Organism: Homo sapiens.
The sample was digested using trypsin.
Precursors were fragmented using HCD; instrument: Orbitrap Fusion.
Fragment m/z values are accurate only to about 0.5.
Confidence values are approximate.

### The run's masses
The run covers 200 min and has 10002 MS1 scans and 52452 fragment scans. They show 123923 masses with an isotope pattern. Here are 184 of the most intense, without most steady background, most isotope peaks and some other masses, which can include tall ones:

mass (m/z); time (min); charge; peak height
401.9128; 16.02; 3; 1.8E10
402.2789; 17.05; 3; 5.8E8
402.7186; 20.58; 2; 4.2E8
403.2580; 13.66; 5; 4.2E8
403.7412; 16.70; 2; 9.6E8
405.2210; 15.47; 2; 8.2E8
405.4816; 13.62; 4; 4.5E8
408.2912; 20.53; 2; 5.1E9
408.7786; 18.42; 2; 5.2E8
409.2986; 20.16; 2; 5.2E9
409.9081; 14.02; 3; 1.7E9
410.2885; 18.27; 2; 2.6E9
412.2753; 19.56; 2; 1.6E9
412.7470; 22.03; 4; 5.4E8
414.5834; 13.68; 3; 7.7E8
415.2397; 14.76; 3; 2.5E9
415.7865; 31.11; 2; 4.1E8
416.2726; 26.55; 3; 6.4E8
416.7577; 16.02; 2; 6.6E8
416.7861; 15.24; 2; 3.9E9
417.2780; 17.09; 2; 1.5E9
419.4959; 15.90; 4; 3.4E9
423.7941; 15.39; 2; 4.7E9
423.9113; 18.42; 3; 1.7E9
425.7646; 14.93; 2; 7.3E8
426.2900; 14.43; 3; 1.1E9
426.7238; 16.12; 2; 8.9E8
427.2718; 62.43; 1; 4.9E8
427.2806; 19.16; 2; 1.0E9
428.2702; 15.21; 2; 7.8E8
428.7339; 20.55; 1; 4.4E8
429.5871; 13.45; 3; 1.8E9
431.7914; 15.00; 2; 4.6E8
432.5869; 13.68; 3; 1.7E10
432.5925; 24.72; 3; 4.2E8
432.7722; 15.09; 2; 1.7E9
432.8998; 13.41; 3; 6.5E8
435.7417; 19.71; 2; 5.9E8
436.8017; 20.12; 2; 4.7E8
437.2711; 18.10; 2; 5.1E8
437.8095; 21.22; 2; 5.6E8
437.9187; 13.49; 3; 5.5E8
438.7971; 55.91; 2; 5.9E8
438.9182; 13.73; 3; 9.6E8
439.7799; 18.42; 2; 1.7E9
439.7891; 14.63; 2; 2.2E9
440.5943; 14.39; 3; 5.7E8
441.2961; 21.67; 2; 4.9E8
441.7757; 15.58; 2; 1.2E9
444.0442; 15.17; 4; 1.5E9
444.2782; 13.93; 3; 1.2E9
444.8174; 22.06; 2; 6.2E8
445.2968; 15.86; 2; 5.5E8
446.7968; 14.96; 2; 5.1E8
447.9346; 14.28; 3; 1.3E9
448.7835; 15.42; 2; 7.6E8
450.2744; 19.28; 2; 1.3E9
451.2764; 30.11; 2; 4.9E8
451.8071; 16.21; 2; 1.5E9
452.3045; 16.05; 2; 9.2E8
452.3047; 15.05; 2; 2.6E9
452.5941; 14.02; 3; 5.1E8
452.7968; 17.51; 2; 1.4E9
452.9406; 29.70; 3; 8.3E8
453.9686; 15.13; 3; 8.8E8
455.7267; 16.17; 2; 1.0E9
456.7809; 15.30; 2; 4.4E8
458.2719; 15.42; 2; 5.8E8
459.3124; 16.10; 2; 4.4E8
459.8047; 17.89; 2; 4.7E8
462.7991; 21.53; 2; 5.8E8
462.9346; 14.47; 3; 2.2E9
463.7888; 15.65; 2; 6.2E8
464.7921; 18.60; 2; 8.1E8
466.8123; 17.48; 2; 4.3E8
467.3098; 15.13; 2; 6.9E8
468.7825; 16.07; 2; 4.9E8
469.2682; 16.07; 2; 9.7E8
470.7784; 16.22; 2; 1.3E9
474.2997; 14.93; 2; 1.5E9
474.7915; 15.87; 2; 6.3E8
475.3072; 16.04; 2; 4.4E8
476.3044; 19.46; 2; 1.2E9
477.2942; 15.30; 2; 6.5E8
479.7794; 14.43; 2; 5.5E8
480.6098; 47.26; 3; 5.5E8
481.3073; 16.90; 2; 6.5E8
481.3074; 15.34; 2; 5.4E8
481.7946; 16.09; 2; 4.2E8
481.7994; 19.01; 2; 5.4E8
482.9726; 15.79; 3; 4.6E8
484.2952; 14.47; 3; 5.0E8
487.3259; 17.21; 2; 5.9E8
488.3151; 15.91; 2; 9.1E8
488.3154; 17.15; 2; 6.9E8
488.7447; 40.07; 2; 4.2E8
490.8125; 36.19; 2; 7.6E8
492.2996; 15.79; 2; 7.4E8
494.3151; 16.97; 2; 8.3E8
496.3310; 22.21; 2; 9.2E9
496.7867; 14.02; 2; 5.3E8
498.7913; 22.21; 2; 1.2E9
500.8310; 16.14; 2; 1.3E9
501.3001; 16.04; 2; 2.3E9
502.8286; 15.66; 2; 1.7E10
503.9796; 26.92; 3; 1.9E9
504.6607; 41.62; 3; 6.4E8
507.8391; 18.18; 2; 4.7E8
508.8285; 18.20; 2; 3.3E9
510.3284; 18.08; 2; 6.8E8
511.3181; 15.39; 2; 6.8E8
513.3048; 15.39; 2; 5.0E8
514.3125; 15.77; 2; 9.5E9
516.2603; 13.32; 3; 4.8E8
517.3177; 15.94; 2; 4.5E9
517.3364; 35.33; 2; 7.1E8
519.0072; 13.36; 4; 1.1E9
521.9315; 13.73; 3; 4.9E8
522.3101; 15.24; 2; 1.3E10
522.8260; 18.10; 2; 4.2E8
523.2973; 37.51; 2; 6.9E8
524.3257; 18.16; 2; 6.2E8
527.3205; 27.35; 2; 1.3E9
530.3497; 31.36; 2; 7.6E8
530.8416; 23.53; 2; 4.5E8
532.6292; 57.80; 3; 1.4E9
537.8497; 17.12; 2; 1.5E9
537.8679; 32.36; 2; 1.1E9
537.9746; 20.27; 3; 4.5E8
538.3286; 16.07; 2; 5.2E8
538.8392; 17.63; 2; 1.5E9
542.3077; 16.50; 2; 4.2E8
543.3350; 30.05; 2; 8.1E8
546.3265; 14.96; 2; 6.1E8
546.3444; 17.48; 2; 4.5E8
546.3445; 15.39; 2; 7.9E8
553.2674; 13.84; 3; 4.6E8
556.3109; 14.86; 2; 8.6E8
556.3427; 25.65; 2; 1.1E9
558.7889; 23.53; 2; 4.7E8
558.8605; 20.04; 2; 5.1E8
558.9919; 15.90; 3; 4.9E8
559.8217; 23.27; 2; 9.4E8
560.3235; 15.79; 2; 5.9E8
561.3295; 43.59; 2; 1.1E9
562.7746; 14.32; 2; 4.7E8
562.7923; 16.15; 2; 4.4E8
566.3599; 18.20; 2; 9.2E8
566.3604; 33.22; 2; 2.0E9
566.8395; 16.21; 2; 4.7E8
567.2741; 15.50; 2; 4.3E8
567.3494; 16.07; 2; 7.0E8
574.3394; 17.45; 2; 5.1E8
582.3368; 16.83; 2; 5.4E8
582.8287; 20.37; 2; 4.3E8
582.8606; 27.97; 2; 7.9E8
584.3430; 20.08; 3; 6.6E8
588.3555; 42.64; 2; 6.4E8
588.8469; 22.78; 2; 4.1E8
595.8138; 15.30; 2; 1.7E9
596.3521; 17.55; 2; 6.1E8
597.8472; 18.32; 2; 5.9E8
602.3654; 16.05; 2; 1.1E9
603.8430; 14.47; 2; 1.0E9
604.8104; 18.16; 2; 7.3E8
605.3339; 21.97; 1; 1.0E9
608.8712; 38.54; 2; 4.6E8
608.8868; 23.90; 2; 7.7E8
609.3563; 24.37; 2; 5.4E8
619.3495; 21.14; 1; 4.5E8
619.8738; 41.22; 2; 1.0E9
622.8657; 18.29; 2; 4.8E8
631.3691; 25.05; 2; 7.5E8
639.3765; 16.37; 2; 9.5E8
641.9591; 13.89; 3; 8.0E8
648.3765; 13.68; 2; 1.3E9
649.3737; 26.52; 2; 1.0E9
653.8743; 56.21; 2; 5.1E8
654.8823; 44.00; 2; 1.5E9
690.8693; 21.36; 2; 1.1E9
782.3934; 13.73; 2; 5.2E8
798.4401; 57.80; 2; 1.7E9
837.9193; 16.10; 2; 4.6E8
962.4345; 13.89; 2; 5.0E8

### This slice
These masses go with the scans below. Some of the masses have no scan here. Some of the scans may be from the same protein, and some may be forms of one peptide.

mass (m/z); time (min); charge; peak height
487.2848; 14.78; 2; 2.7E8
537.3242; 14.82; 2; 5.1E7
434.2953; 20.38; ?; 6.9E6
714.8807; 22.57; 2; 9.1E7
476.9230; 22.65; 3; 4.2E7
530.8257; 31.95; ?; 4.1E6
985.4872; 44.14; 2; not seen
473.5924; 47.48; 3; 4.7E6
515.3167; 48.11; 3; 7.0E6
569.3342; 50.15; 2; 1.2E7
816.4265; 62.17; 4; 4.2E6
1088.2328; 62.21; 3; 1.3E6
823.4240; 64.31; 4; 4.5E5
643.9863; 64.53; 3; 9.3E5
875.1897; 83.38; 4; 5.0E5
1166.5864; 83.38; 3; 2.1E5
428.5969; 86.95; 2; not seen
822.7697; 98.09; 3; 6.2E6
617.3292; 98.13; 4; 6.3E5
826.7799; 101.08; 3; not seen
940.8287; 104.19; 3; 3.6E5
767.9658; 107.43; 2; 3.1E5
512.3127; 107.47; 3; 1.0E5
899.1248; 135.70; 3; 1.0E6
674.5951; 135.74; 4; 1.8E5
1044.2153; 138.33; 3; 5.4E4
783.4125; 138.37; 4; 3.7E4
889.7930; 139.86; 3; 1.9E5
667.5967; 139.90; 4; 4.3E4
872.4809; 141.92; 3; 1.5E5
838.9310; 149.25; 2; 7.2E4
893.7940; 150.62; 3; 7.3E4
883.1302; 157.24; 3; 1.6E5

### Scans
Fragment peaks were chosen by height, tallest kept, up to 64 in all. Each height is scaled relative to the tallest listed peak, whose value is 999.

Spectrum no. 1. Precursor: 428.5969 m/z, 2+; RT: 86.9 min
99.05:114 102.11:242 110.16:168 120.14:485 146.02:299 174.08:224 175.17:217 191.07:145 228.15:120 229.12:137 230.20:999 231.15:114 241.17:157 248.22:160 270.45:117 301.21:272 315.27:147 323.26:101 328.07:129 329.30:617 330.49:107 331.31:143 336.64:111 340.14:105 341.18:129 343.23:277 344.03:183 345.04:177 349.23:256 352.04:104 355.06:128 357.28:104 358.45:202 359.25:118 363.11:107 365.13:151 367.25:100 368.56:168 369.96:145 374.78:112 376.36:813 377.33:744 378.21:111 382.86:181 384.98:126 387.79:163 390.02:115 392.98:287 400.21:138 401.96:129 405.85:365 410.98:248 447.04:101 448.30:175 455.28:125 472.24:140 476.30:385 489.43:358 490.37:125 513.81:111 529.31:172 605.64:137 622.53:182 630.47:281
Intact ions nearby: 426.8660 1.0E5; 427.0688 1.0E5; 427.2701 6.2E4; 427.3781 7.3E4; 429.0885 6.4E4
Ranked matches: unidentified

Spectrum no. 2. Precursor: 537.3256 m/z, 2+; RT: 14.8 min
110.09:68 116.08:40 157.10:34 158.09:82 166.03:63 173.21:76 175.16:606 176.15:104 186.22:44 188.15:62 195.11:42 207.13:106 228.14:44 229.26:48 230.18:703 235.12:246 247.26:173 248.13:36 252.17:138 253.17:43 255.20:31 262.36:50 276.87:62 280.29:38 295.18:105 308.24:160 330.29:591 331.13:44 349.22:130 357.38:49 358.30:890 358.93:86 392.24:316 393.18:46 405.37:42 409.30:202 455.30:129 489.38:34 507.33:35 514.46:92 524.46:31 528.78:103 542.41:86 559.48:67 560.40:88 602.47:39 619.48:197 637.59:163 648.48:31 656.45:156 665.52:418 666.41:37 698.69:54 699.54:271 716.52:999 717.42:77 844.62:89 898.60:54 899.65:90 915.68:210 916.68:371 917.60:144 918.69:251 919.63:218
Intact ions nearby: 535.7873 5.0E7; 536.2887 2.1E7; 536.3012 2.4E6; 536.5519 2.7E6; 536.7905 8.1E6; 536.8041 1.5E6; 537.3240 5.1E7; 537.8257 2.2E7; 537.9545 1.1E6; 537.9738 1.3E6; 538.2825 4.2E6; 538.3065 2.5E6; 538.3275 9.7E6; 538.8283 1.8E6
Ranked matches:
  [+229.1629]-QPPLPHR, probability 90%
Protein: KH domain-containing, RNA-binding, signal transduction-associated protein 1 (KHDRBS1, Q07666)
Peak labels: {"y1": 175.16, "y3": 409.30, "y5": 619.48, "y6": 716.52, "y6 2+": 358.93, "b1": 358.30, "b2": 455.30, "b4": 665.52, "b6": 899.65, "y1-H2O": 157.10, "y1-NH3": 158.09, "y2-NH3": 295.18, "y3-NH3": 392.24, "y5-NH3": 602.47, "y6-NH3": 699.54, "b4-NH3": 648.48, "a1": 330.29, "a3": 524.46, "imm H": 110.09, "y3-NH3 isotope": 393.18, "b4 isotope": 666.41, "y6 isotope": 717.42}

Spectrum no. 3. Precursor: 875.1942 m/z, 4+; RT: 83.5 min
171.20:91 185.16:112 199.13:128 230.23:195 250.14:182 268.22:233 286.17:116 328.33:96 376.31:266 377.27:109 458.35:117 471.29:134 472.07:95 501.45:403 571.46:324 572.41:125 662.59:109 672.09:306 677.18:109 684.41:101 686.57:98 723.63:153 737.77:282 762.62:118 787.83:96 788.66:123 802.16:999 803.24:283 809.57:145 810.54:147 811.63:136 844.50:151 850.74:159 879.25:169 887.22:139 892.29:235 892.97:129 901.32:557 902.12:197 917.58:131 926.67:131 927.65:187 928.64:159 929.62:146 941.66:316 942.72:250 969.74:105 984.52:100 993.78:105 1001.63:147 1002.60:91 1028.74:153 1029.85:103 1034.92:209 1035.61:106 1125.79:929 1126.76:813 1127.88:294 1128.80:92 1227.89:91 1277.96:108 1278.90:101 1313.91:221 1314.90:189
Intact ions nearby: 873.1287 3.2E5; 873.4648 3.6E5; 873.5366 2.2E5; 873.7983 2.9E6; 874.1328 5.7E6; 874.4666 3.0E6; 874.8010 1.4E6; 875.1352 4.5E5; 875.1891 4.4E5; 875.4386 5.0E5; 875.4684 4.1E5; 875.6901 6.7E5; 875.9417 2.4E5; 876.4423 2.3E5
Ranked matches:
  [+229.1629]-RDPSSNDINGGMEPTPSTVSTPSPSADLLGLR, probability 90%
Protein: AP-2 complex subunit alpha-1 (AP2A1, O95782)
Peak labels: {"y4": 458.35, "y5": 571.46, "y6": 686.57, "y8": 844.50, "y9": 941.66, "y10": 1028.74, "y11": 1125.79, "y13": 1313.91, "b2": 501.45, "b7": 1001.63, "b11 2+": 672.09, "b12 2+": 737.77, "b13 2+": 802.16, "b14 2+": 850.74, "b15 2+": 901.32, "y3-NH3": 328.33, "y5 isotope": 572.41, "b7 isotope": 1002.60, "y10 isotope": 1029.85, "y11 isotope": 1126.76, "y13 isotope": 1314.90}

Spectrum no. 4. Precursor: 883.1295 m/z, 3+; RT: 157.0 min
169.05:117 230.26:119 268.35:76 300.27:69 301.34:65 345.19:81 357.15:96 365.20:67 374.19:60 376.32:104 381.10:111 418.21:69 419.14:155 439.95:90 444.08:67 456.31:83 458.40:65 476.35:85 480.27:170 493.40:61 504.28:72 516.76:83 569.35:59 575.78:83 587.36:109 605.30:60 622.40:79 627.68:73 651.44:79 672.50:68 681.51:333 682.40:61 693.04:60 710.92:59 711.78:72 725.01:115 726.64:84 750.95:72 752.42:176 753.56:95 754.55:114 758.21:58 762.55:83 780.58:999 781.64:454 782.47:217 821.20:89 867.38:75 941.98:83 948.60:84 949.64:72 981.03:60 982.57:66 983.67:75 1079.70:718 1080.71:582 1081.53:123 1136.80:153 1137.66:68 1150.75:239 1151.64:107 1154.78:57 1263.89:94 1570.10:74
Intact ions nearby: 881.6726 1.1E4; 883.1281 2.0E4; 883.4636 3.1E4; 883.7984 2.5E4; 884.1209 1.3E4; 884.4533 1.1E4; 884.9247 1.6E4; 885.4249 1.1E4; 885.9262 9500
Ranked matches:
  [+229.1629]-APPWVPAMGFTLAPSLGC[+57.0215]FVGSR, probability 99%
Protein: Translocator protein (TSPO, P30536)
Peak labels: {"y4": 418.21, "y9": 982.57, "y11": 1150.75, "y11 2+": 575.78, "y12": 1263.89, "b4": 681.51, "b5": 780.58, "b7": 948.60, "b9": 1136.80, "b11 2+": 693.04, "b5-H2O": 762.55, "y10 or b8": 1079.70, "b4 isotope": 682.40, "b5 isotope": 781.64, "b9 isotope": 1137.66, "y11 isotope": 1151.64}

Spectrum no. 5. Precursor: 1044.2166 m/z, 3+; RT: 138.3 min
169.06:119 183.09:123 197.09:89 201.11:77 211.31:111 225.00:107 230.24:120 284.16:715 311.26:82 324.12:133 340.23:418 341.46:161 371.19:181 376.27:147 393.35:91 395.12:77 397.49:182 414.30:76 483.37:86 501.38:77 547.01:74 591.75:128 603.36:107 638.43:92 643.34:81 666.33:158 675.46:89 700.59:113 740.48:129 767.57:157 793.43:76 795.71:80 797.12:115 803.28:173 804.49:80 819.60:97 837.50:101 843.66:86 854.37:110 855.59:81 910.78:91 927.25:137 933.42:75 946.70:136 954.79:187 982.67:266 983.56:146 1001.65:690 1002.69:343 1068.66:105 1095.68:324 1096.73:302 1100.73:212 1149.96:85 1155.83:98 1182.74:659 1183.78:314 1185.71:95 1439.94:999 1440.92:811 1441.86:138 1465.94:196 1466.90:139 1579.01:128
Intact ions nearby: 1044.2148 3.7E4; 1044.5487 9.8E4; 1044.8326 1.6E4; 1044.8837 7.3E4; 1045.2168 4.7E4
Ranked matches:
  [+229.1629]-YSWTSQLSPADLIPLEVPTGASSPTQR, probability 99%
Protein: DNA polymerase subunit gamma-1 (POLG, P54098)
Peak labels: {"y4": 501.38, "y6": 675.46, "y10": 1001.65, "y11": 1100.73, "y14": 1439.94, "b1": 393.35, "b4": 767.57, "b6": 982.67, "b7": 1095.68, "b11": 1465.94, "b12": 1579.01, "y4-H2O": 483.37, "b19-H2O 2+": 1155.83, "a3": 638.43, "b13-H2O 2+ or b5-NH3": 837.50, "b8 or y23 2+": 1182.74, "b6 isotope": 983.56, "y10 isotope": 1002.69, "y14 isotope": 1440.92, "b11 isotope": 1466.90}

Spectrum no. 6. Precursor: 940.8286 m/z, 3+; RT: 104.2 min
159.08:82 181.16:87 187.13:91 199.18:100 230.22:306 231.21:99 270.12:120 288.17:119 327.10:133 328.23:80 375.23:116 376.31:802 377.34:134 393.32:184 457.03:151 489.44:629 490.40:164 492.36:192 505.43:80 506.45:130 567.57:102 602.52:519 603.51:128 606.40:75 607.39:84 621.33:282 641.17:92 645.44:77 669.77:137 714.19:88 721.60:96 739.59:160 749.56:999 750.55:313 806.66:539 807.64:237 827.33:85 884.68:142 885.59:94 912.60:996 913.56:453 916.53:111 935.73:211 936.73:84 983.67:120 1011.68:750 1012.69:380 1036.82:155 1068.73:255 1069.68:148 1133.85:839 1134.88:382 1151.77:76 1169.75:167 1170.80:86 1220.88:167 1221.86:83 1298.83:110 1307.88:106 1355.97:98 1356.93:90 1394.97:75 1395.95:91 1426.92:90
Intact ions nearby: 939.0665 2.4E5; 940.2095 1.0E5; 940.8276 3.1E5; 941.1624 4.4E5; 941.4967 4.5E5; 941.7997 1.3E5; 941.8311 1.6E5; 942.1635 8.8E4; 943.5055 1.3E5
Ranked matches:
  [+229.1629]-YVEQYVGTEGASSSPTEGFLLK[+229.1629], probability 99%
Protein: Paired amphipathic helix protein Sin3b (SIN3B, O75182)
Peak labels: {"y1": 376.31, "y2": 489.44, "y3": 602.52, "y5": 806.66, "y6": 935.73, "y8": 1133.85, "y8 2+": 567.57, "y9": 1220.88, "y10": 1307.88, "y11": 1394.97, "b1": 393.32, "b2": 492.36, "b3": 621.33, "b5": 912.60, "b5 2+": 457.03, "b6": 1011.68, "b7": 1068.73, "b8": 1169.75, "b9": 1298.83, "b11": 1426.92, "b11 2+": 714.19, "y10-H2O 2+": 645.44, "b8-H2O": 1151.77, "a6": 983.67, "b4 or y4": 749.56, "y1 isotope": 377.34, "y2 isotope": 490.40, "y3 isotope": 603.51, "y5 isotope": 807.64, "b5 isotope": 913.56, "y6 isotope": 936.73, "b6 isotope": 1012.69, "b7 isotope": 1069.68, "y8 isotope": 1134.88, "b8 isotope": 1170.80, "y9 isotope": 1221.86}

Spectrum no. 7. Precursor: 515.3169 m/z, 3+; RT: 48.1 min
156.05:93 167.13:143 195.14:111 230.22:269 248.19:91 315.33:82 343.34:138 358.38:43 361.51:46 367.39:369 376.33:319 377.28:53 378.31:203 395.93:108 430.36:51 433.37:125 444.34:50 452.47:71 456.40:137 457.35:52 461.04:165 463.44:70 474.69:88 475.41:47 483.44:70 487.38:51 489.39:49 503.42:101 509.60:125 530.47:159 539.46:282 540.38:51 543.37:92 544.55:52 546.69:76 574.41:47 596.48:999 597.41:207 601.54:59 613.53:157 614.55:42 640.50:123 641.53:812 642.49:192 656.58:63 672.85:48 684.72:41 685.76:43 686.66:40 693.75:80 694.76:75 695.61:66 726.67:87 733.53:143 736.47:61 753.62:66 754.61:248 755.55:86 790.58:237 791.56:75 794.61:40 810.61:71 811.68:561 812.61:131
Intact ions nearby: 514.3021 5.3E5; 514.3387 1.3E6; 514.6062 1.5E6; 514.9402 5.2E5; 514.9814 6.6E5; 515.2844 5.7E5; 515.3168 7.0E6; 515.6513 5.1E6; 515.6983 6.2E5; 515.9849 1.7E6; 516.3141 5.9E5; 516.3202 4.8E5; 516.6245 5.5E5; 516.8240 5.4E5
Ranked matches:
  [+229.1629]-ILGQIGHGYK[+229.1629], probability 99%
Protein: Short/branched chain specific acyl-CoA dehydrogenase, mitochondrial (ACADSB, P45954)
Peak labels: {"y1": 376.33, "y2": 539.46, "y3": 596.48, "y4": 733.53, "y4 2+": 367.39, "y5": 790.58, "y5 2+": 395.93, "y6 2+": 452.47, "y9 2+": 601.54, "b1": 343.34, "b2": 456.40, "b4": 641.53, "b5": 754.61, "b6": 811.68, "b8 2+": 503.42, "y1-H2O": 358.38, "b6-NH3": 794.61, "a1": 315.33, "a4": 613.53, "parent-H2O 3+": 509.60, "y1 isotope": 377.28, "b2 isotope": 457.35, "y2 isotope": 540.38, "y3 isotope": 597.41, "b4 isotope": 642.49, "b5 isotope": 755.55, "y5 isotope": 791.56, "b6 isotope": 812.61}

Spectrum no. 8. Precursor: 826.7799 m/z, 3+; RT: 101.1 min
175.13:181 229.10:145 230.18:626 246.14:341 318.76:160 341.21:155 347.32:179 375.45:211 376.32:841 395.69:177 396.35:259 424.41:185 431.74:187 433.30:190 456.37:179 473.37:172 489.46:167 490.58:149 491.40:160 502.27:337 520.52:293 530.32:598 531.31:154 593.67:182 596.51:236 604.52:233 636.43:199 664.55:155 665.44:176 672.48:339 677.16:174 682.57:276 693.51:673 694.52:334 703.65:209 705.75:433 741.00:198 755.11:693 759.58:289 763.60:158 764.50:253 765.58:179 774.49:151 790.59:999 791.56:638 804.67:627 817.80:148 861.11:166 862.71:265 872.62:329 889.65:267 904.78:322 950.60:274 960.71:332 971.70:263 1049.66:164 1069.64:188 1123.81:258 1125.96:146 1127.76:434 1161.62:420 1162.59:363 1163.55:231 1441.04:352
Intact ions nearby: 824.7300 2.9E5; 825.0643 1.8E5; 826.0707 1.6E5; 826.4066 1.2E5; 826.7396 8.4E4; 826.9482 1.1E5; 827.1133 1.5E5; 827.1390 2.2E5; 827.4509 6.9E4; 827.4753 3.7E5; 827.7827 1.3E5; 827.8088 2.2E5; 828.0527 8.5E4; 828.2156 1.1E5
Ranked matches:
  [+229.1629]-GHPDLIM[+15.9949]GFNTFLPPGYK[+229.1629], probability 99%
Protein: Paired amphipathic helix protein Sin3a (SIN3A, Q96ST3)
Peak labels: {"y1": 376.32, "y3": 596.51, "y4": 693.51, "y4 2+": 347.32, "y5": 790.59, "b2": 424.41, "b4": 636.43, "b4 2+": 318.76, "b5 2+": 375.45, "b6": 862.71, "b6 2+": 431.74, "b10 2+": 664.55, "a2": 396.35, "y4 isotope": 694.52, "y5 isotope": 791.56}

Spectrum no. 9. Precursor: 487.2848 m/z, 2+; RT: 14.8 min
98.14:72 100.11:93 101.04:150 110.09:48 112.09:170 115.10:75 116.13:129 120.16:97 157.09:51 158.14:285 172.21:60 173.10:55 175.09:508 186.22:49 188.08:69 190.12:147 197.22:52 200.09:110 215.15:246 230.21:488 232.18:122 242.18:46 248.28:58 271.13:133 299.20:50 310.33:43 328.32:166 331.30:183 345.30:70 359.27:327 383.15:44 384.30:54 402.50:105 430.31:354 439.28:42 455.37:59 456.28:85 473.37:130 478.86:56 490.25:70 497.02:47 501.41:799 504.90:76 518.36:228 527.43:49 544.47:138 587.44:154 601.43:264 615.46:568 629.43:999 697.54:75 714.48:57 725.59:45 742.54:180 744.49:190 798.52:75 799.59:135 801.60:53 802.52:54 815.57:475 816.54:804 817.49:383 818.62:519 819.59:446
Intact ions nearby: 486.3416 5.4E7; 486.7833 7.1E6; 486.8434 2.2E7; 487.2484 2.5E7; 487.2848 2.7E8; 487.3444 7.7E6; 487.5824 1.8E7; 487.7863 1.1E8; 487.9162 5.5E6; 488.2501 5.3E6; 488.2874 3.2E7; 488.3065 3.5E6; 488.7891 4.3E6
Ranked matches:
  [+229.1629]-EAAQLGR, probability 99%
Protein: Thioredoxin reductase 2, mitochondrial (TXNRD2, Q9NNW7)
Peak labels: {"y1": 175.09, "y2": 232.18, "y3": 345.30, "y5": 544.47, "y6": 615.46, "b1": 359.27, "b2": 430.31, "b3": 501.41, "b4": 629.43, "b5": 742.54, "b6": 799.59, "y1-NH3": 158.14, "y2-NH3": 215.15, "y3-NH3": 328.32, "y4-H2O": 455.37, "y4-NH3": 456.28, "y5-NH3": 527.43, "b5-NH3": 725.59, "a1": 331.30, "a4": 601.43, "a5": 714.48, "y4 or a3": 473.37}

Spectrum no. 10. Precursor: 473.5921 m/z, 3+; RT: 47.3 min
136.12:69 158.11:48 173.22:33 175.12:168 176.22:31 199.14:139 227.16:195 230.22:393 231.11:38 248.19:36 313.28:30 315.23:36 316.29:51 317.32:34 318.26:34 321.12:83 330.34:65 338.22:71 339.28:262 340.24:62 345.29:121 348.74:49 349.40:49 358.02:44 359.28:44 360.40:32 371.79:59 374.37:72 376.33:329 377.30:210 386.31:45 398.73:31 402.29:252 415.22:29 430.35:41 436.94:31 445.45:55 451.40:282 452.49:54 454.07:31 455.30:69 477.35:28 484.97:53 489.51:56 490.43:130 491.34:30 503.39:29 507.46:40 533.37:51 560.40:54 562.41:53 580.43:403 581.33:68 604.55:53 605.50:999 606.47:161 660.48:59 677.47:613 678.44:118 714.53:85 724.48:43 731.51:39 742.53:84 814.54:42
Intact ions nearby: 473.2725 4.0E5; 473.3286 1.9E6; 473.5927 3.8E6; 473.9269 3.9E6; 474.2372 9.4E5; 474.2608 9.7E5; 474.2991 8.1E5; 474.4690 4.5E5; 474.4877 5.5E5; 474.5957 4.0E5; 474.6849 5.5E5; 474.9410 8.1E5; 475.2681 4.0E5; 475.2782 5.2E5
Ranked matches:
  [+229.1629]-FLDHPEIYR, probability 99%
Protein: Paired amphipathic helix protein Sin3b (SIN3B, O75182)
Peak labels: {"y1": 175.12, "y2": 338.22, "y3": 451.40, "y4": 580.43, "y5": 677.47, "y5 2+": 339.28, "y6": 814.54, "b2": 490.43, "b3": 605.50, "b4": 742.53, "b4 2+": 371.79, "b6 2+": 484.97, "b4-H2O": 724.48, "a1": 349.40, "a4": 714.53, "imm Y": 136.12, "y3 isotope": 452.49, "b2 isotope": 491.34, "y4 isotope": 581.33, "b3 isotope": 606.47, "y5 isotope": 678.44}

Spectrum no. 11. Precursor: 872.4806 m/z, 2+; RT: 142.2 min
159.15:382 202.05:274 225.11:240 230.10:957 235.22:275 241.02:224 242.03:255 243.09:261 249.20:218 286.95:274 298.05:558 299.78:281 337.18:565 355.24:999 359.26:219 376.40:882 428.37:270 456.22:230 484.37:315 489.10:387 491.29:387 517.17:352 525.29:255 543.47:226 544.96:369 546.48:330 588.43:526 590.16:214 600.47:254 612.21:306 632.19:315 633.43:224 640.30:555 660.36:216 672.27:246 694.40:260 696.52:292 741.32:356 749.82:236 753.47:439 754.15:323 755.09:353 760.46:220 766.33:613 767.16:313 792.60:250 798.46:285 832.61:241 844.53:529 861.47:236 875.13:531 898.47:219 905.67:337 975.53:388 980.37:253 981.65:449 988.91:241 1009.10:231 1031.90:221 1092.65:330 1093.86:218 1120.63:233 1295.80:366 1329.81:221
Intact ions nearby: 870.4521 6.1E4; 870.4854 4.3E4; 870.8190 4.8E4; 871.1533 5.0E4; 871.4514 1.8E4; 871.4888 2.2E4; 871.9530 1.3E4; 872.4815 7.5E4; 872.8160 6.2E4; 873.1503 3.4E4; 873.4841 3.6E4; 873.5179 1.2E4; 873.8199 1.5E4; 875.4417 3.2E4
Ranked matches: no peptide assigned

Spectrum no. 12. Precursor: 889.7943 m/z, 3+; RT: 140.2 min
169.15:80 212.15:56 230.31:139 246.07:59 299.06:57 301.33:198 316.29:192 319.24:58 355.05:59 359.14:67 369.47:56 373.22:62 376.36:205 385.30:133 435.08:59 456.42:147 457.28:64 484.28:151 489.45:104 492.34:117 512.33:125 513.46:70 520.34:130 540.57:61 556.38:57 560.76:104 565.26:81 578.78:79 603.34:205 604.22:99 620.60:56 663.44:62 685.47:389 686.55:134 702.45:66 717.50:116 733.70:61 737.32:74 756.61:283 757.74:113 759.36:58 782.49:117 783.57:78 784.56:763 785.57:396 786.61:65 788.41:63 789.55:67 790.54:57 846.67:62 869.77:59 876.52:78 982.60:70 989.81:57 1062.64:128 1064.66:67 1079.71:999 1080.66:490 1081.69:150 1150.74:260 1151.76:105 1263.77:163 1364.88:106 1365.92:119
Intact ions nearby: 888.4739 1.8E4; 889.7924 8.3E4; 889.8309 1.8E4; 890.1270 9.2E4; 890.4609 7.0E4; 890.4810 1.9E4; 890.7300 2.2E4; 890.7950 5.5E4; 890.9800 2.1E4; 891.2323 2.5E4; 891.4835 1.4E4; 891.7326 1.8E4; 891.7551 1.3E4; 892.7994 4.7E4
Relative to scan 4, this peptide measures about 19.99 Da heavier. Shared peaks include scan 4's y9, y11 and y12.
Ranked matches:
  [+229.1629]-APPW[+3.9949]VPAM[+15.9949]GFTLAPSLGC[+57.0215]FVGSR, probability 85%
Protein: Translocator protein (TSPO, P30536)
Peak labels: {"y3": 319.24, "y7": 782.49, "y9": 982.60, "y10": 1079.71, "y10 2+": 540.57, "y11": 1150.74, "y12": 1263.77, "y13": 1364.88, "b1": 301.33, "b4": 685.47, "b5": 784.56, "y10-NH3": 1062.64, "y14 2+ or a5": 756.61, "b4 isotope": 686.55, "b5 isotope": 785.57, "y10 isotope": 1080.66, "y11 isotope": 1151.76}

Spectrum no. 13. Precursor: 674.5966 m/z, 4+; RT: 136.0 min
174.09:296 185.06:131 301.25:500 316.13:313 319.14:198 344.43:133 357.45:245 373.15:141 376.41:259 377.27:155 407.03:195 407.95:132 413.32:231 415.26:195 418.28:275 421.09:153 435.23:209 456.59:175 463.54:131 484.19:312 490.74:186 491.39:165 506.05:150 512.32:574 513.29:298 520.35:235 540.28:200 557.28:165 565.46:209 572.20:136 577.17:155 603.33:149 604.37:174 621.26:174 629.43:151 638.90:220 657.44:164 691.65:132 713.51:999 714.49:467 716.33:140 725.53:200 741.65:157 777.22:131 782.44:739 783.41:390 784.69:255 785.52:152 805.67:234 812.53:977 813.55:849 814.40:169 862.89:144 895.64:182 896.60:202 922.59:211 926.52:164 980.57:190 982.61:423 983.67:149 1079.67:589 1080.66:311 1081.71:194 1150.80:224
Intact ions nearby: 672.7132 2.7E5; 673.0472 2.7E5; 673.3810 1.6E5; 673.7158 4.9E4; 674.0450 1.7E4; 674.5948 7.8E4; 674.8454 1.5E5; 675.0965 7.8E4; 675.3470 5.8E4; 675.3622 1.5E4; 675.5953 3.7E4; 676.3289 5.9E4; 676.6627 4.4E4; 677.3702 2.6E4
Compared with scan 12, this peptide measures about 28.00 Da heavier. Recurring here: scan 12's b1, y3, y7, y9, y10 and y11. Moved by the same mass: that scan's b4 to 713.51, b5 to 812.53.
Ranked matches:
  [+229.1629]-APPW[+31.9898]VPAM[+15.9949]GFTLAPSLGC[+57.0215]FVGSR, probability 85%
Protein: Translocator protein (TSPO, P30536)
Peak labels: {"y3": 319.14, "y4": 418.28, "y5": 565.46, "y6": 725.53, "y7": 782.44, "y8": 895.64, "y9": 982.61, "y10": 1079.67, "y11": 1150.80, "b1": 301.25, "b4": 713.51, "b5": 812.53, "b7": 980.57, "b4 isotope": 714.49, "y7 isotope": 783.41, "y9 isotope": 983.67, "y10 isotope": 1080.66}

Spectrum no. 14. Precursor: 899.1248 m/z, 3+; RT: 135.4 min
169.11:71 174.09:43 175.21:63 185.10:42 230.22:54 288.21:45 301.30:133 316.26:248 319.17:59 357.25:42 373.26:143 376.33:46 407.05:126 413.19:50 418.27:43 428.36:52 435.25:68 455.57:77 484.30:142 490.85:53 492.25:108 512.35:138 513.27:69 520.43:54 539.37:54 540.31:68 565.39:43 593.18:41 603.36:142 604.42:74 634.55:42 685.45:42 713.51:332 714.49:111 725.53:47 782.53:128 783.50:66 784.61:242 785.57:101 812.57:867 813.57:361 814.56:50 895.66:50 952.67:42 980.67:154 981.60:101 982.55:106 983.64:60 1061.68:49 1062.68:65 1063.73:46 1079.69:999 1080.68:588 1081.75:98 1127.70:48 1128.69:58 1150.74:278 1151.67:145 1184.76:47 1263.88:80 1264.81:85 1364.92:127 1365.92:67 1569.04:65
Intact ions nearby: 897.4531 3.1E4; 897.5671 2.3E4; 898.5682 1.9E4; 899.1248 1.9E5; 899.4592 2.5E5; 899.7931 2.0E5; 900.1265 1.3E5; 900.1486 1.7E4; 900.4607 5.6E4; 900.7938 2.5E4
Same neutral mass as scan 13, at another charge. The peaks in common include scan 13's y4, y5, y6, y7, y8, y9, y10 and y11.
Ranked matches:
  [+229.1629]-APPW[+31.9898]VPAM[+15.9949]GFTLAPSLGC[+57.0215]FVGSR, probability 85%
Protein: Translocator protein (TSPO, P30536)
Peak labels: {"y1": 175.21, "y3": 319.17, "y4": 418.27, "y5": 565.39, "y6": 725.53, "y7": 782.53, "y8": 895.66, "y9": 982.55, "y10": 1079.69, "y10 2+": 540.31, "y11": 1150.74, "y12": 1263.88, "y13": 1364.92, "y15": 1569.04, "b1": 301.30, "b4": 713.51, "b5": 812.57, "b5 2+": 407.05, "b7": 980.67, "b8": 1127.70, "b9": 1184.76, "y10-H2O": 1061.68, "y10-NH3": 1062.68, "a5": 784.61, "a7": 952.67, "b4 isotope": 714.49, "y7 isotope": 783.50, "b5 isotope": 813.57, "b7 isotope": 981.60, "y9 isotope": 983.64, "y10-NH3 isotope": 1063.73, "y10 isotope": 1080.68, "y11 isotope": 1151.67, "y13 isotope": 1365.92}

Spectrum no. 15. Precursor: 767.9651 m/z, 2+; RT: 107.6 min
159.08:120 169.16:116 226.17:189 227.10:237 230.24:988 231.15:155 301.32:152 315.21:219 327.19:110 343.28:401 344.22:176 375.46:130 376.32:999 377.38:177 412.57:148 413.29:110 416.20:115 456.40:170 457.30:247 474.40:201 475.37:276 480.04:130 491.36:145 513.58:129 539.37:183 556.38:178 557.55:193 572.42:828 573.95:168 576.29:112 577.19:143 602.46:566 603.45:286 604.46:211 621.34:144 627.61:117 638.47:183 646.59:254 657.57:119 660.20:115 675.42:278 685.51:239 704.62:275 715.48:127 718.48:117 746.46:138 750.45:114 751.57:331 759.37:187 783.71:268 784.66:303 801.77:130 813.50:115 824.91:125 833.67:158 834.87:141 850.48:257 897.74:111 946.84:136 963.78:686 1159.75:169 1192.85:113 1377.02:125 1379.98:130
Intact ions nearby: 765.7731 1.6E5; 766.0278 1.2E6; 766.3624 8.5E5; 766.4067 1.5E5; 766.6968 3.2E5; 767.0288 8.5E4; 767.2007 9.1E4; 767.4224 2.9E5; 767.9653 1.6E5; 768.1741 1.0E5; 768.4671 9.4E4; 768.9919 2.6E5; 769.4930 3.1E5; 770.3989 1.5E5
Ranked matches:
  [+229.1629]-LNN[+0.9840]LVLFDK[+229.1629], probability 95%
Protein: Small ribosomal subunit protein eS25 (RPS25, P62851)
Peak labels: {"y1": 376.32, "y2": 491.36, "y3": 638.47, "y4": 751.57, "y5": 850.48, "y6": 963.78, "y8": 1192.85, "b1": 343.28, "b2": 457.30, "b3": 572.42, "b4": 685.51, "b5": 784.66, "b6": 897.74, "b8": 1159.75, "y2-NH3": 474.40, "y3-NH3": 621.34, "y5-NH3": 833.67, "a1": 315.21, "parent-H2O 2+": 759.37, "y1 isotope": 377.38}

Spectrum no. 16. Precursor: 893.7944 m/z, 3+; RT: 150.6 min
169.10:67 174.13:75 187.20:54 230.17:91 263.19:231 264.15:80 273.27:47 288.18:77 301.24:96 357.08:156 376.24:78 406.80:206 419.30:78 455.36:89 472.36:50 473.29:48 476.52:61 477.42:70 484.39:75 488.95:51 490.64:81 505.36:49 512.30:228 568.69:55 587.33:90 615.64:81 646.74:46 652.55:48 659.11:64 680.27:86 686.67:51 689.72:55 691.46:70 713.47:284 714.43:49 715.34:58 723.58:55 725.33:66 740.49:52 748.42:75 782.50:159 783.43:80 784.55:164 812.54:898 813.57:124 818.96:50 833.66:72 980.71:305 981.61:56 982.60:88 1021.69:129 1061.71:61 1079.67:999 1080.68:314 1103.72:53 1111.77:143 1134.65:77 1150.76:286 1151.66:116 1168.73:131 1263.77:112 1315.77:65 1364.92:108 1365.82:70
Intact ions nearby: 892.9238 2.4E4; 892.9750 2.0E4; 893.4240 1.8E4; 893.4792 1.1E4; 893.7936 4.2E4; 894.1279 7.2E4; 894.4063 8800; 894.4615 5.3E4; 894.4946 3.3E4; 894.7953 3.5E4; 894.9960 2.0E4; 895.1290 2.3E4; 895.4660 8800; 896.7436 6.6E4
Against scan 14, this peptide measures about 15.99 Da lighter. Recurring here: that scan's b5, b7, y6, y7, y9, y10, y12 and y13. Moved by the same mass: that scan's b8 to 1111.77, b9 to 1168.73.
Ranked matches:
  [+229.1629]-APPW[+31.9898]VPAMGFTLAPSLGC[+57.0215]FVGSR, probability 80%
Protein: Translocator protein (TSPO, P30536), if the peptide is right
Peak labels: {"y6": 725.33, "y7": 782.50, "y9": 982.60, "y10": 1079.67, "y12": 1263.77, "y13": 1364.92, "b4": 713.47, "b5": 812.54, "b6 2+": 455.36, "b7": 980.71, "b8": 1111.77, "b9": 1168.73, "b10": 1315.77, "y10-H2O": 1061.71, "b3-H2O": 477.42, "a1": 273.27, "a5": 784.55, "b1 or y3-H2O": 301.24, "y11 or b9-H2O": 1150.76, "b4 isotope": 714.43, "y7 isotope": 783.43, "b5 isotope": 813.57, "b7 isotope": 981.61, "y10 isotope": 1080.68, "y13 isotope": 1365.82}

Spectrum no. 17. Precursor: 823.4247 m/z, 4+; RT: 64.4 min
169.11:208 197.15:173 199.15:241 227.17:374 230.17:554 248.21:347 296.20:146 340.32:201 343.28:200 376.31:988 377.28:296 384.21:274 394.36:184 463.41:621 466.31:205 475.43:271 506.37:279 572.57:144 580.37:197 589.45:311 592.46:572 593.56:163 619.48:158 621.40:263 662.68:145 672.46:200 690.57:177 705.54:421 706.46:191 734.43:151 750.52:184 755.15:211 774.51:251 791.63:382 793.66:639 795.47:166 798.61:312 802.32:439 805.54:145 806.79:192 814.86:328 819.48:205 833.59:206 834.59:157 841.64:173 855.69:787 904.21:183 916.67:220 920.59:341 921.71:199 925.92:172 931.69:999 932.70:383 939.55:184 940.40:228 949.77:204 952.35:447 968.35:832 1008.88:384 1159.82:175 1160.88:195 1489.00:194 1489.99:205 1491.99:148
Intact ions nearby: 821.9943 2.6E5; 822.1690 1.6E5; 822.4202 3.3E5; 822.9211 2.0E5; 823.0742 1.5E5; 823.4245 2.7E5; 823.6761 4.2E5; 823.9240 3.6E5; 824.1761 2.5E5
Ranked matches:
  [+229.1629]-S[+27.9949]EEETSPLVTHQNPAGPVASAPELESK[+229.1629], probability 35%
  [+229.1629]-SEEETS[+27.9949]PLVTHQNPAGPVASAPELESK[+229.1629], probability 35%
  [+229.1629]-SEEET[+27.9949]SPLVTHQNPAGPVASAPELESK[+229.1629], probability 15%
The site of the modification is ambiguous.
Protein: Neutral amino acid transporter A (SLC1A4, P43007)
Peak labels (top candidate): {"y1": 376.31, "y2": 463.41, "y3": 592.46, "y4": 705.54, "y5": 834.59, "y6": 931.69, "y14 2+": 791.63, "b5": 833.59, "b6": 920.59, "b12 2+": 798.61, "b13 2+": 855.69, "b14 2+": 904.21, "b15 2+": 939.55, "b16 2+": 968.35, "y1 isotope": 377.28, "y3 isotope": 593.56, "y4 isotope": 706.46, "b6 isotope": 921.71, "y6 isotope": 932.70}

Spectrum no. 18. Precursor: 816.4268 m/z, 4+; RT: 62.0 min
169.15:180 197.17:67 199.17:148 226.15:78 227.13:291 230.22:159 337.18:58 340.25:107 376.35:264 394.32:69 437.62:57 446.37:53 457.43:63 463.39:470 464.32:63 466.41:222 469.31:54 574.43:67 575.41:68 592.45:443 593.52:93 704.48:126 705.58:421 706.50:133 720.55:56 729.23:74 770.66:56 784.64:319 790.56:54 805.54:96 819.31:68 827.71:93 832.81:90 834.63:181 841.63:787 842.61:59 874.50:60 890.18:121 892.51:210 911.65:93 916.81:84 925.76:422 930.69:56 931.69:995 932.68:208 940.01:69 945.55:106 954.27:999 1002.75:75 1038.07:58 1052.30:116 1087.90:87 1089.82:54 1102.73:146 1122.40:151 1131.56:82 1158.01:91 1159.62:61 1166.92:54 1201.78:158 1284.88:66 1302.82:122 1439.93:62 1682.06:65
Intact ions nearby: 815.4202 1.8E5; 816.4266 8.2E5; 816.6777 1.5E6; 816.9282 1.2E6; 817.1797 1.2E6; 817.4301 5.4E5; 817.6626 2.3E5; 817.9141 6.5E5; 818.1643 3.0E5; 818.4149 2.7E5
Ranked matches:
  [+229.1629]-SEEETSPLVTHQNPAGPVASAPELESK[+229.1629], probability 99%
Protein: Neutral amino acid transporter A (SLC1A4, P43007)
Peak labels: {"y1": 376.35, "y2": 463.39, "y3": 592.45, "y4": 705.58, "y5": 834.63, "y6": 931.69, "y6 2+": 466.41, "y7": 1002.75, "y8": 1089.82, "y25 3+": 940.01, "b4": 704.48, "b5": 805.54, "b6": 892.51, "b8": 1102.73, "b9": 1201.78, "b10": 1302.82, "b11": 1439.93, "b11 2+": 720.55, "b12 2+": 784.64, "b13": 1682.06, "b13 2+": 841.63, "b14 2+": 890.18, "b15 2+": 925.76, "b16 2+": 954.27, "b18 2+": 1052.30, "b19 2+": 1087.90, "b20 2+": 1131.56, "b21 2+": 1166.92, "y3-H2O": 574.43, "b6-H2O": 874.50, "b10-H2O": 1284.88, "b13-H2O 2+": 832.81, "b15-H2O 2+": 916.81, "b20-H2O 2+": 1122.40, "b21-H2O 2+ or b21-NH3 2+": 1158.01, "y2 isotope": 464.32, "y3 isotope": 593.52, "y4 isotope": 706.50, "y6 isotope": 932.68}

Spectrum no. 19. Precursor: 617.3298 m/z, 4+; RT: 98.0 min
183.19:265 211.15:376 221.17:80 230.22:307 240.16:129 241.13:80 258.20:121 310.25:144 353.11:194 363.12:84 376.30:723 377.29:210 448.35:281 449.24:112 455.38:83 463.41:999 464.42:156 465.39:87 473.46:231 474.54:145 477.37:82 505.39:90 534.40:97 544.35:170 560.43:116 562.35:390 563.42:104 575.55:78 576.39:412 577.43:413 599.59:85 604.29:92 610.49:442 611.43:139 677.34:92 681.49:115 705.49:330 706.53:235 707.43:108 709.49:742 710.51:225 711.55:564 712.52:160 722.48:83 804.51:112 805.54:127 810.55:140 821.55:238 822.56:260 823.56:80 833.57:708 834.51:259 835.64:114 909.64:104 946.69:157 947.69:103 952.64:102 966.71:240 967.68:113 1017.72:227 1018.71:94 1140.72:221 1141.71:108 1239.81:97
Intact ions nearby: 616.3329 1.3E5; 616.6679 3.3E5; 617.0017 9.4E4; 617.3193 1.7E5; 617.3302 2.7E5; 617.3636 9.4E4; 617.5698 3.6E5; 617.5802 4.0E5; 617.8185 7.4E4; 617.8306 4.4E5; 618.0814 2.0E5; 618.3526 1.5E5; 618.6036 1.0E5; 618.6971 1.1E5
Ranked matches:
  [+229.1629]-FAQEQIAPLVSTMDENSK[+229.1629], probability 99%
Protein: Short/branched chain specific acyl-CoA dehydrogenase, mitochondrial (ACADSB, P45954)
Peak labels: {"y1": 376.30, "y2": 463.41, "y3": 577.43, "y4": 706.53, "y5": 821.55, "y6": 952.64, "y8": 1140.72, "y9": 1239.81, "b2": 448.35, "b3": 576.39, "b4": 705.49, "b5": 833.57, "b6": 946.69, "b7": 1017.72, "y3-NH3": 560.43, "y5-NH3": 804.51, "a5": 805.54, "b2 isotope": 449.24, "y2 isotope": 464.42, "y4 isotope": 707.43, "b5 isotope": 834.51, "b6 isotope": 947.69, "b7 isotope": 1018.71, "y8 isotope": 1141.71}

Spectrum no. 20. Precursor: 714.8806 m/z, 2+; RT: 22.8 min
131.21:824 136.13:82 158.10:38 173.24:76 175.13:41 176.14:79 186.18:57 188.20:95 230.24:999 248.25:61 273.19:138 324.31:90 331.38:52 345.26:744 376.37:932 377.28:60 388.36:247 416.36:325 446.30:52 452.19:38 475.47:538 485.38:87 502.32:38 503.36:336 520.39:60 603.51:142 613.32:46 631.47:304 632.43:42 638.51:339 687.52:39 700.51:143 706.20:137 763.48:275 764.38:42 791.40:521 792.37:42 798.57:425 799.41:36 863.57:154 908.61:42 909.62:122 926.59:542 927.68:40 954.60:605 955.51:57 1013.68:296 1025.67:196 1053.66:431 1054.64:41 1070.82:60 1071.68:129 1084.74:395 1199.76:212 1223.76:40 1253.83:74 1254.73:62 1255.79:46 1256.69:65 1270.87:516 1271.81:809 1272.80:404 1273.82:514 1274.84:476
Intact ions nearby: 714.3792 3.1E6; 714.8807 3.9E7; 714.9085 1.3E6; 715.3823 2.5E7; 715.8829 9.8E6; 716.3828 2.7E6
Ranked matches:
  [+229.1629]-DASQC[+57.0215]YVK[+229.1629], probability 99%
Protein: Thioredoxin reductase 2, mitochondrial (TXNRD2, Q9NNW7)
Peak labels: {"y1": 376.37, "y2": 475.47, "y3": 638.51, "y4": 798.57, "y5": 926.59, "y6": 1013.68, "y7": 1084.74, "b1": 345.26, "b2": 416.36, "b3": 503.36, "b4": 631.47, "b5": 791.40, "b6": 954.60, "b7": 1053.66, "y5-H2O": 908.61, "y5-NH3": 909.62, "b3-H2O": 485.38, "b4-H2O": 613.32, "a2": 388.36, "a4": 603.51, "a5": 763.48, "a7": 1025.67, "parent-H2O 2+": 706.20, "imm Y": 136.13, "y1 isotope": 377.28, "b4 isotope": 632.43, "b5 isotope": 792.37, "y4 isotope": 799.41, "y5 isotope": 927.68, "b6 isotope": 955.51, "b7 isotope": 1054.64}

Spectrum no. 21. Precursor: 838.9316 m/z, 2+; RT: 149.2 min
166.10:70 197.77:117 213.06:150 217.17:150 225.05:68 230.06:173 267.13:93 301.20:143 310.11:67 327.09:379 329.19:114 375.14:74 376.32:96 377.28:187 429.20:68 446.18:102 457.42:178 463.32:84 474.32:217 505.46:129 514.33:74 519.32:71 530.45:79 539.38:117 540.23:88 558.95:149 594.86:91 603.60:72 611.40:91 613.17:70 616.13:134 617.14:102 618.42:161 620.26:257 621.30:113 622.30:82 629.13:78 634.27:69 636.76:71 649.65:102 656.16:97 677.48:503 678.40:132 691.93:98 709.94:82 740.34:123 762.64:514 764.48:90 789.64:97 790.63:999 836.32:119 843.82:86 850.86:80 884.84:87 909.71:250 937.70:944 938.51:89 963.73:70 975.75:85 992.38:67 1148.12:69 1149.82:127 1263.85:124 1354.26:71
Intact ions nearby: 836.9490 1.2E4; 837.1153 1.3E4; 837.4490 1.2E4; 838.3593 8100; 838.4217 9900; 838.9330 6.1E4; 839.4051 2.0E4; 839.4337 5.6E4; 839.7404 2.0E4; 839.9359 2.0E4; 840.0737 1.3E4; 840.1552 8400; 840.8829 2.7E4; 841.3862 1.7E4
Ranked matches:
  [+229.1629]-VQYGIFPDNFTF, probability 99%
Protein: Small ribosomal subunit protein mS27 (MRPS27, Q92552)
Peak labels: {"y1": 166.10, "y2": 267.13, "y6": 740.34, "b1": 329.19, "b2": 457.42, "b3": 620.26, "b4": 677.48, "b5": 790.63, "b6": 937.70, "b8": 1149.82, "b9": 1263.85, "b3-NH3": 603.60, "a1": 301.20, "a4": 649.65, "a5": 762.64, "a6": 909.71, "b3 isotope": 621.30, "b4 isotope": 678.40, "b6 isotope": 938.51}

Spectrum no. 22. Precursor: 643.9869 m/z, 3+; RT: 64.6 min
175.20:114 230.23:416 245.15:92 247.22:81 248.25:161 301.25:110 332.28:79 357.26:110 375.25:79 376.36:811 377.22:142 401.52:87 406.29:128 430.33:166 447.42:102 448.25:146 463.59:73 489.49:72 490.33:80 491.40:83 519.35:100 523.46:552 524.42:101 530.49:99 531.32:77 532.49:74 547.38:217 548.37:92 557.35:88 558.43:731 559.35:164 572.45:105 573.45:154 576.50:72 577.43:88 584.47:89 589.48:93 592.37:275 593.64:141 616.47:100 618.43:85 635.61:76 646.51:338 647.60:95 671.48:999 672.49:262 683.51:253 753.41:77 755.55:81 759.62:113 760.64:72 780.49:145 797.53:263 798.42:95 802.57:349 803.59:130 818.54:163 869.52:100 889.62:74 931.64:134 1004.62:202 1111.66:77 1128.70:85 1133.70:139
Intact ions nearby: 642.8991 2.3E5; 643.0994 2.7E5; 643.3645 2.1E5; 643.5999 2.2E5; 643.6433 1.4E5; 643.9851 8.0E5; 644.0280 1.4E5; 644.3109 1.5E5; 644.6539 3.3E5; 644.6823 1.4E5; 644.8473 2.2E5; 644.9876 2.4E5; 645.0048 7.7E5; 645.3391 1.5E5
Ranked matches:
  [+229.1629]-AEQLMSDENC[+57.0215]FK[+229.1629], probability 99%
Protein: Paired amphipathic helix protein Sin3a (SIN3A, Q96ST3)
Peak labels: {"y1": 376.36, "y2": 523.46, "y3": 683.51, "y4": 797.53, "y7": 1128.70, "b1": 301.25, "b2": 430.33, "b3": 558.43, "b4": 671.48, "b5": 802.57, "b6": 889.62, "b7": 1004.62, "b8": 1133.70, "y4-NH3": 780.49, "y7-NH3": 1111.66, "a3": 530.49, "y1 isotope": 377.22, "y2 isotope": 524.42, "b3 isotope": 559.35, "b4 isotope": 672.49, "y4 isotope": 798.42, "b5 isotope": 803.59}

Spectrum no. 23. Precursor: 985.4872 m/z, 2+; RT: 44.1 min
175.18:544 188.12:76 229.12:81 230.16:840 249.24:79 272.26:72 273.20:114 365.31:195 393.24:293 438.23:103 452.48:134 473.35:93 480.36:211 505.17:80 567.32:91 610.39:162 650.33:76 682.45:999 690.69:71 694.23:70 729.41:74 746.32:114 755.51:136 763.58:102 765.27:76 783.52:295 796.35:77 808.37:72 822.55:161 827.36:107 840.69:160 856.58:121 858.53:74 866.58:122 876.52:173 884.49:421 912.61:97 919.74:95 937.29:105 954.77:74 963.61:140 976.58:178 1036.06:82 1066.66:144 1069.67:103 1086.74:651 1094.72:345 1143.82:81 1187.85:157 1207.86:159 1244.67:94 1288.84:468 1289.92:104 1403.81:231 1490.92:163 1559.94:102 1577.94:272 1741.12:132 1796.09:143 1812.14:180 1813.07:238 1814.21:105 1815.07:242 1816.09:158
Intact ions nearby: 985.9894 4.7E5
Ranked matches:
  [+229.1629]-YSSDTTPLLNGSSQDR, probability 99%
Protein: Golgi SNAP receptor complex member 1 (GOSR1, O95249)
Peak labels: {"y1": 175.18, "y4": 505.17, "y7": 763.58, "y8": 876.52, "y10": 1086.74, "y11": 1187.85, "y12": 1288.84, "y13": 1403.81, "y14": 1490.92, "y15": 1577.94, "b1": 393.24, "b2": 480.36, "b3": 567.32, "b4": 682.45, "b5": 783.52, "b6": 884.49, "b8": 1094.72, "b9": 1207.86, "b15": 1796.09, "y2-H2O": 272.26, "y2-NH3": 273.20, "y8-H2O": 858.53, "y10-NH3": 1069.67, "y15-H2O": 1559.94, "b5-H2O": 765.27, "b6-H2O": 866.58, "b7-H2O": 963.61, "a1": 365.31, "a2": 452.48, "a5": 755.51, "a6": 856.58, "a8": 1066.66, "y14 2+ or y7-NH3": 746.32, "parent-H2O 2+": 976.58, "y12 isotope": 1289.92}

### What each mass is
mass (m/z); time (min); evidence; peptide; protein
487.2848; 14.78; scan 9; [+229.1629]-EAAQLGR; TXNRD2
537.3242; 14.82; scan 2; [+229.1629]-QPPLPHR; KHDRBS1
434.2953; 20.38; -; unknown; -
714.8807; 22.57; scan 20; [+229.1629]-DASQC[+57.0215]YVK[+229.1629]; TXNRD2
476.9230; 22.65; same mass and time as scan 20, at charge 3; [+229.1629]-DASQC[+57.0215]YVK[+229.1629]; TXNRD2
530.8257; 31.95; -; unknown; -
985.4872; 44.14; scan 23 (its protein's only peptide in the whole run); [+229.1629]-YSSDTTPLLNGSSQDR; GOSR1 (rests on one peptide)
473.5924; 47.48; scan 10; [+229.1629]-FLDHPEIYR; SIN3B
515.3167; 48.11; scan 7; [+229.1629]-ILGQIGHGYK[+229.1629]; ACADSB
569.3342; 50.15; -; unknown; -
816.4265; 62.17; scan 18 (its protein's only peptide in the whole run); [+229.1629]-SEEETSPLVTHQNPAGPVASAPELESK[+229.1629]; SLC1A4 (rests on one peptide)
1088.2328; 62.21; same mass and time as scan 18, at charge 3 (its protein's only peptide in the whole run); [+229.1629]-SEEETSPLVTHQNPAGPVASAPELESK[+229.1629]; SLC1A4 (rests on one peptide)
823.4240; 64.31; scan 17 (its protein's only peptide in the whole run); [+229.1629]-S[+27.9949]EEETSPLVTHQNPAGPVASAPELESK[+229.1629] (site uncertain); SLC1A4 (rests on one peptide)
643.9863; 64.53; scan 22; [+229.1629]-AEQLMSDENC[+57.0215]FK[+229.1629]; SIN3A
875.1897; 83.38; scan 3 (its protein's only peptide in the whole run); [+229.1629]-RDPSSNDINGGMEPTPSTVSTPSPSADLLGLR; AP2A1 (rests on one peptide)
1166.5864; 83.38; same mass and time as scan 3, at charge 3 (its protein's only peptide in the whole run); [+229.1629]-RDPSSNDINGGMEPTPSTVSTPSPSADLLGLR; AP2A1 (rests on one peptide)
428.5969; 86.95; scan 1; unknown; -
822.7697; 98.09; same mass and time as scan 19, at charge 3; [+229.1629]-FAQEQIAPLVSTMDENSK[+229.1629]; ACADSB
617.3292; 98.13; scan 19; [+229.1629]-FAQEQIAPLVSTMDENSK[+229.1629]; ACADSB
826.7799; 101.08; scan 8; [+229.1629]-GHPDLIM[+15.9949]GFNTFLPPGYK[+229.1629]; SIN3A
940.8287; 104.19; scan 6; [+229.1629]-YVEQYVGTEGASSSPTEGFLLK[+229.1629]; SIN3B
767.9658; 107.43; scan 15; [+229.1629]-LNN[+0.9840]LVLFDK[+229.1629]; RPS25
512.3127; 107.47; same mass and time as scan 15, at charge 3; [+229.1629]-LNN[+0.9840]LVLFDK[+229.1629]; RPS25
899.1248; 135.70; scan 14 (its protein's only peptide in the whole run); [+229.1629]-APPW[+31.9898]VPAM[+15.9949]GFTLAPSLGC[+57.0215]FVGSR; TSPO (rests on one peptide)
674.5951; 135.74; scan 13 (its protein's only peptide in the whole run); [+229.1629]-APPW[+31.9898]VPAM[+15.9949]GFTLAPSLGC[+57.0215]FVGSR; TSPO (rests on one peptide)
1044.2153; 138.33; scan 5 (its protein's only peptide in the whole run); [+229.1629]-YSWTSQLSPADLIPLEVPTGASSPTQR; POLG (rests on one peptide)
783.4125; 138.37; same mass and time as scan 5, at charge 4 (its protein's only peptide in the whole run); [+229.1629]-YSWTSQLSPADLIPLEVPTGASSPTQR; POLG (rests on one peptide)
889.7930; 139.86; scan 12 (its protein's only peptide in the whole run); [+229.1629]-APPW[+3.9949]VPAM[+15.9949]GFTLAPSLGC[+57.0215]FVGSR; TSPO (rests on one peptide)
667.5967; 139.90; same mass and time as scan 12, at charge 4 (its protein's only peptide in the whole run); [+229.1629]-APPW[+3.9949]VPAM[+15.9949]GFTLAPSLGC[+57.0215]FVGSR; TSPO (rests on one peptide)
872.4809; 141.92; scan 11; unknown; -
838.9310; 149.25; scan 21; [+229.1629]-VQYGIFPDNFTF; MRPS27
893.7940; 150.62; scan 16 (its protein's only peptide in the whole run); [+229.1629]-APPW[+31.9898]VPAMGFTLAPSLGC[+57.0215]FVGSR (uncertain); TSPO, if the peptide is right (rests on one peptide)
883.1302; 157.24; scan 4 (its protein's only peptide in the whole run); [+229.1629]-APPWVPAMGFTLAPSLGC[+57.0215]FVGSR; TSPO (rests on one peptide)

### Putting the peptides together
- Scans 6 and 10: 2 peptides of Paired amphipathic helix protein Sin3b (SIN3B, O75182). These scans cover residues 176-184 and 990-1011 of its 1162 residues.
- Scans 7 and 19: 2 peptides of Short/branched chain specific acyl-CoA dehydrogenase, mitochondrial (ACADSB, P45954). These scans cover residues 71-88 and 275-284 of its 432 residues.
- Scans 8 and 22: 2 peptides of Paired amphipathic helix protein Sin3a (SIN3A, Q96ST3). These scans cover residues 174-191 and 1054-1065 of its 1273 residues.
- Scans 9 and 20: 2 peptides of Thioredoxin reductase 2, mitochondrial (TXNRD2, Q9NNW7). These scans cover residues 57-63 and 442-449 of its 524 residues.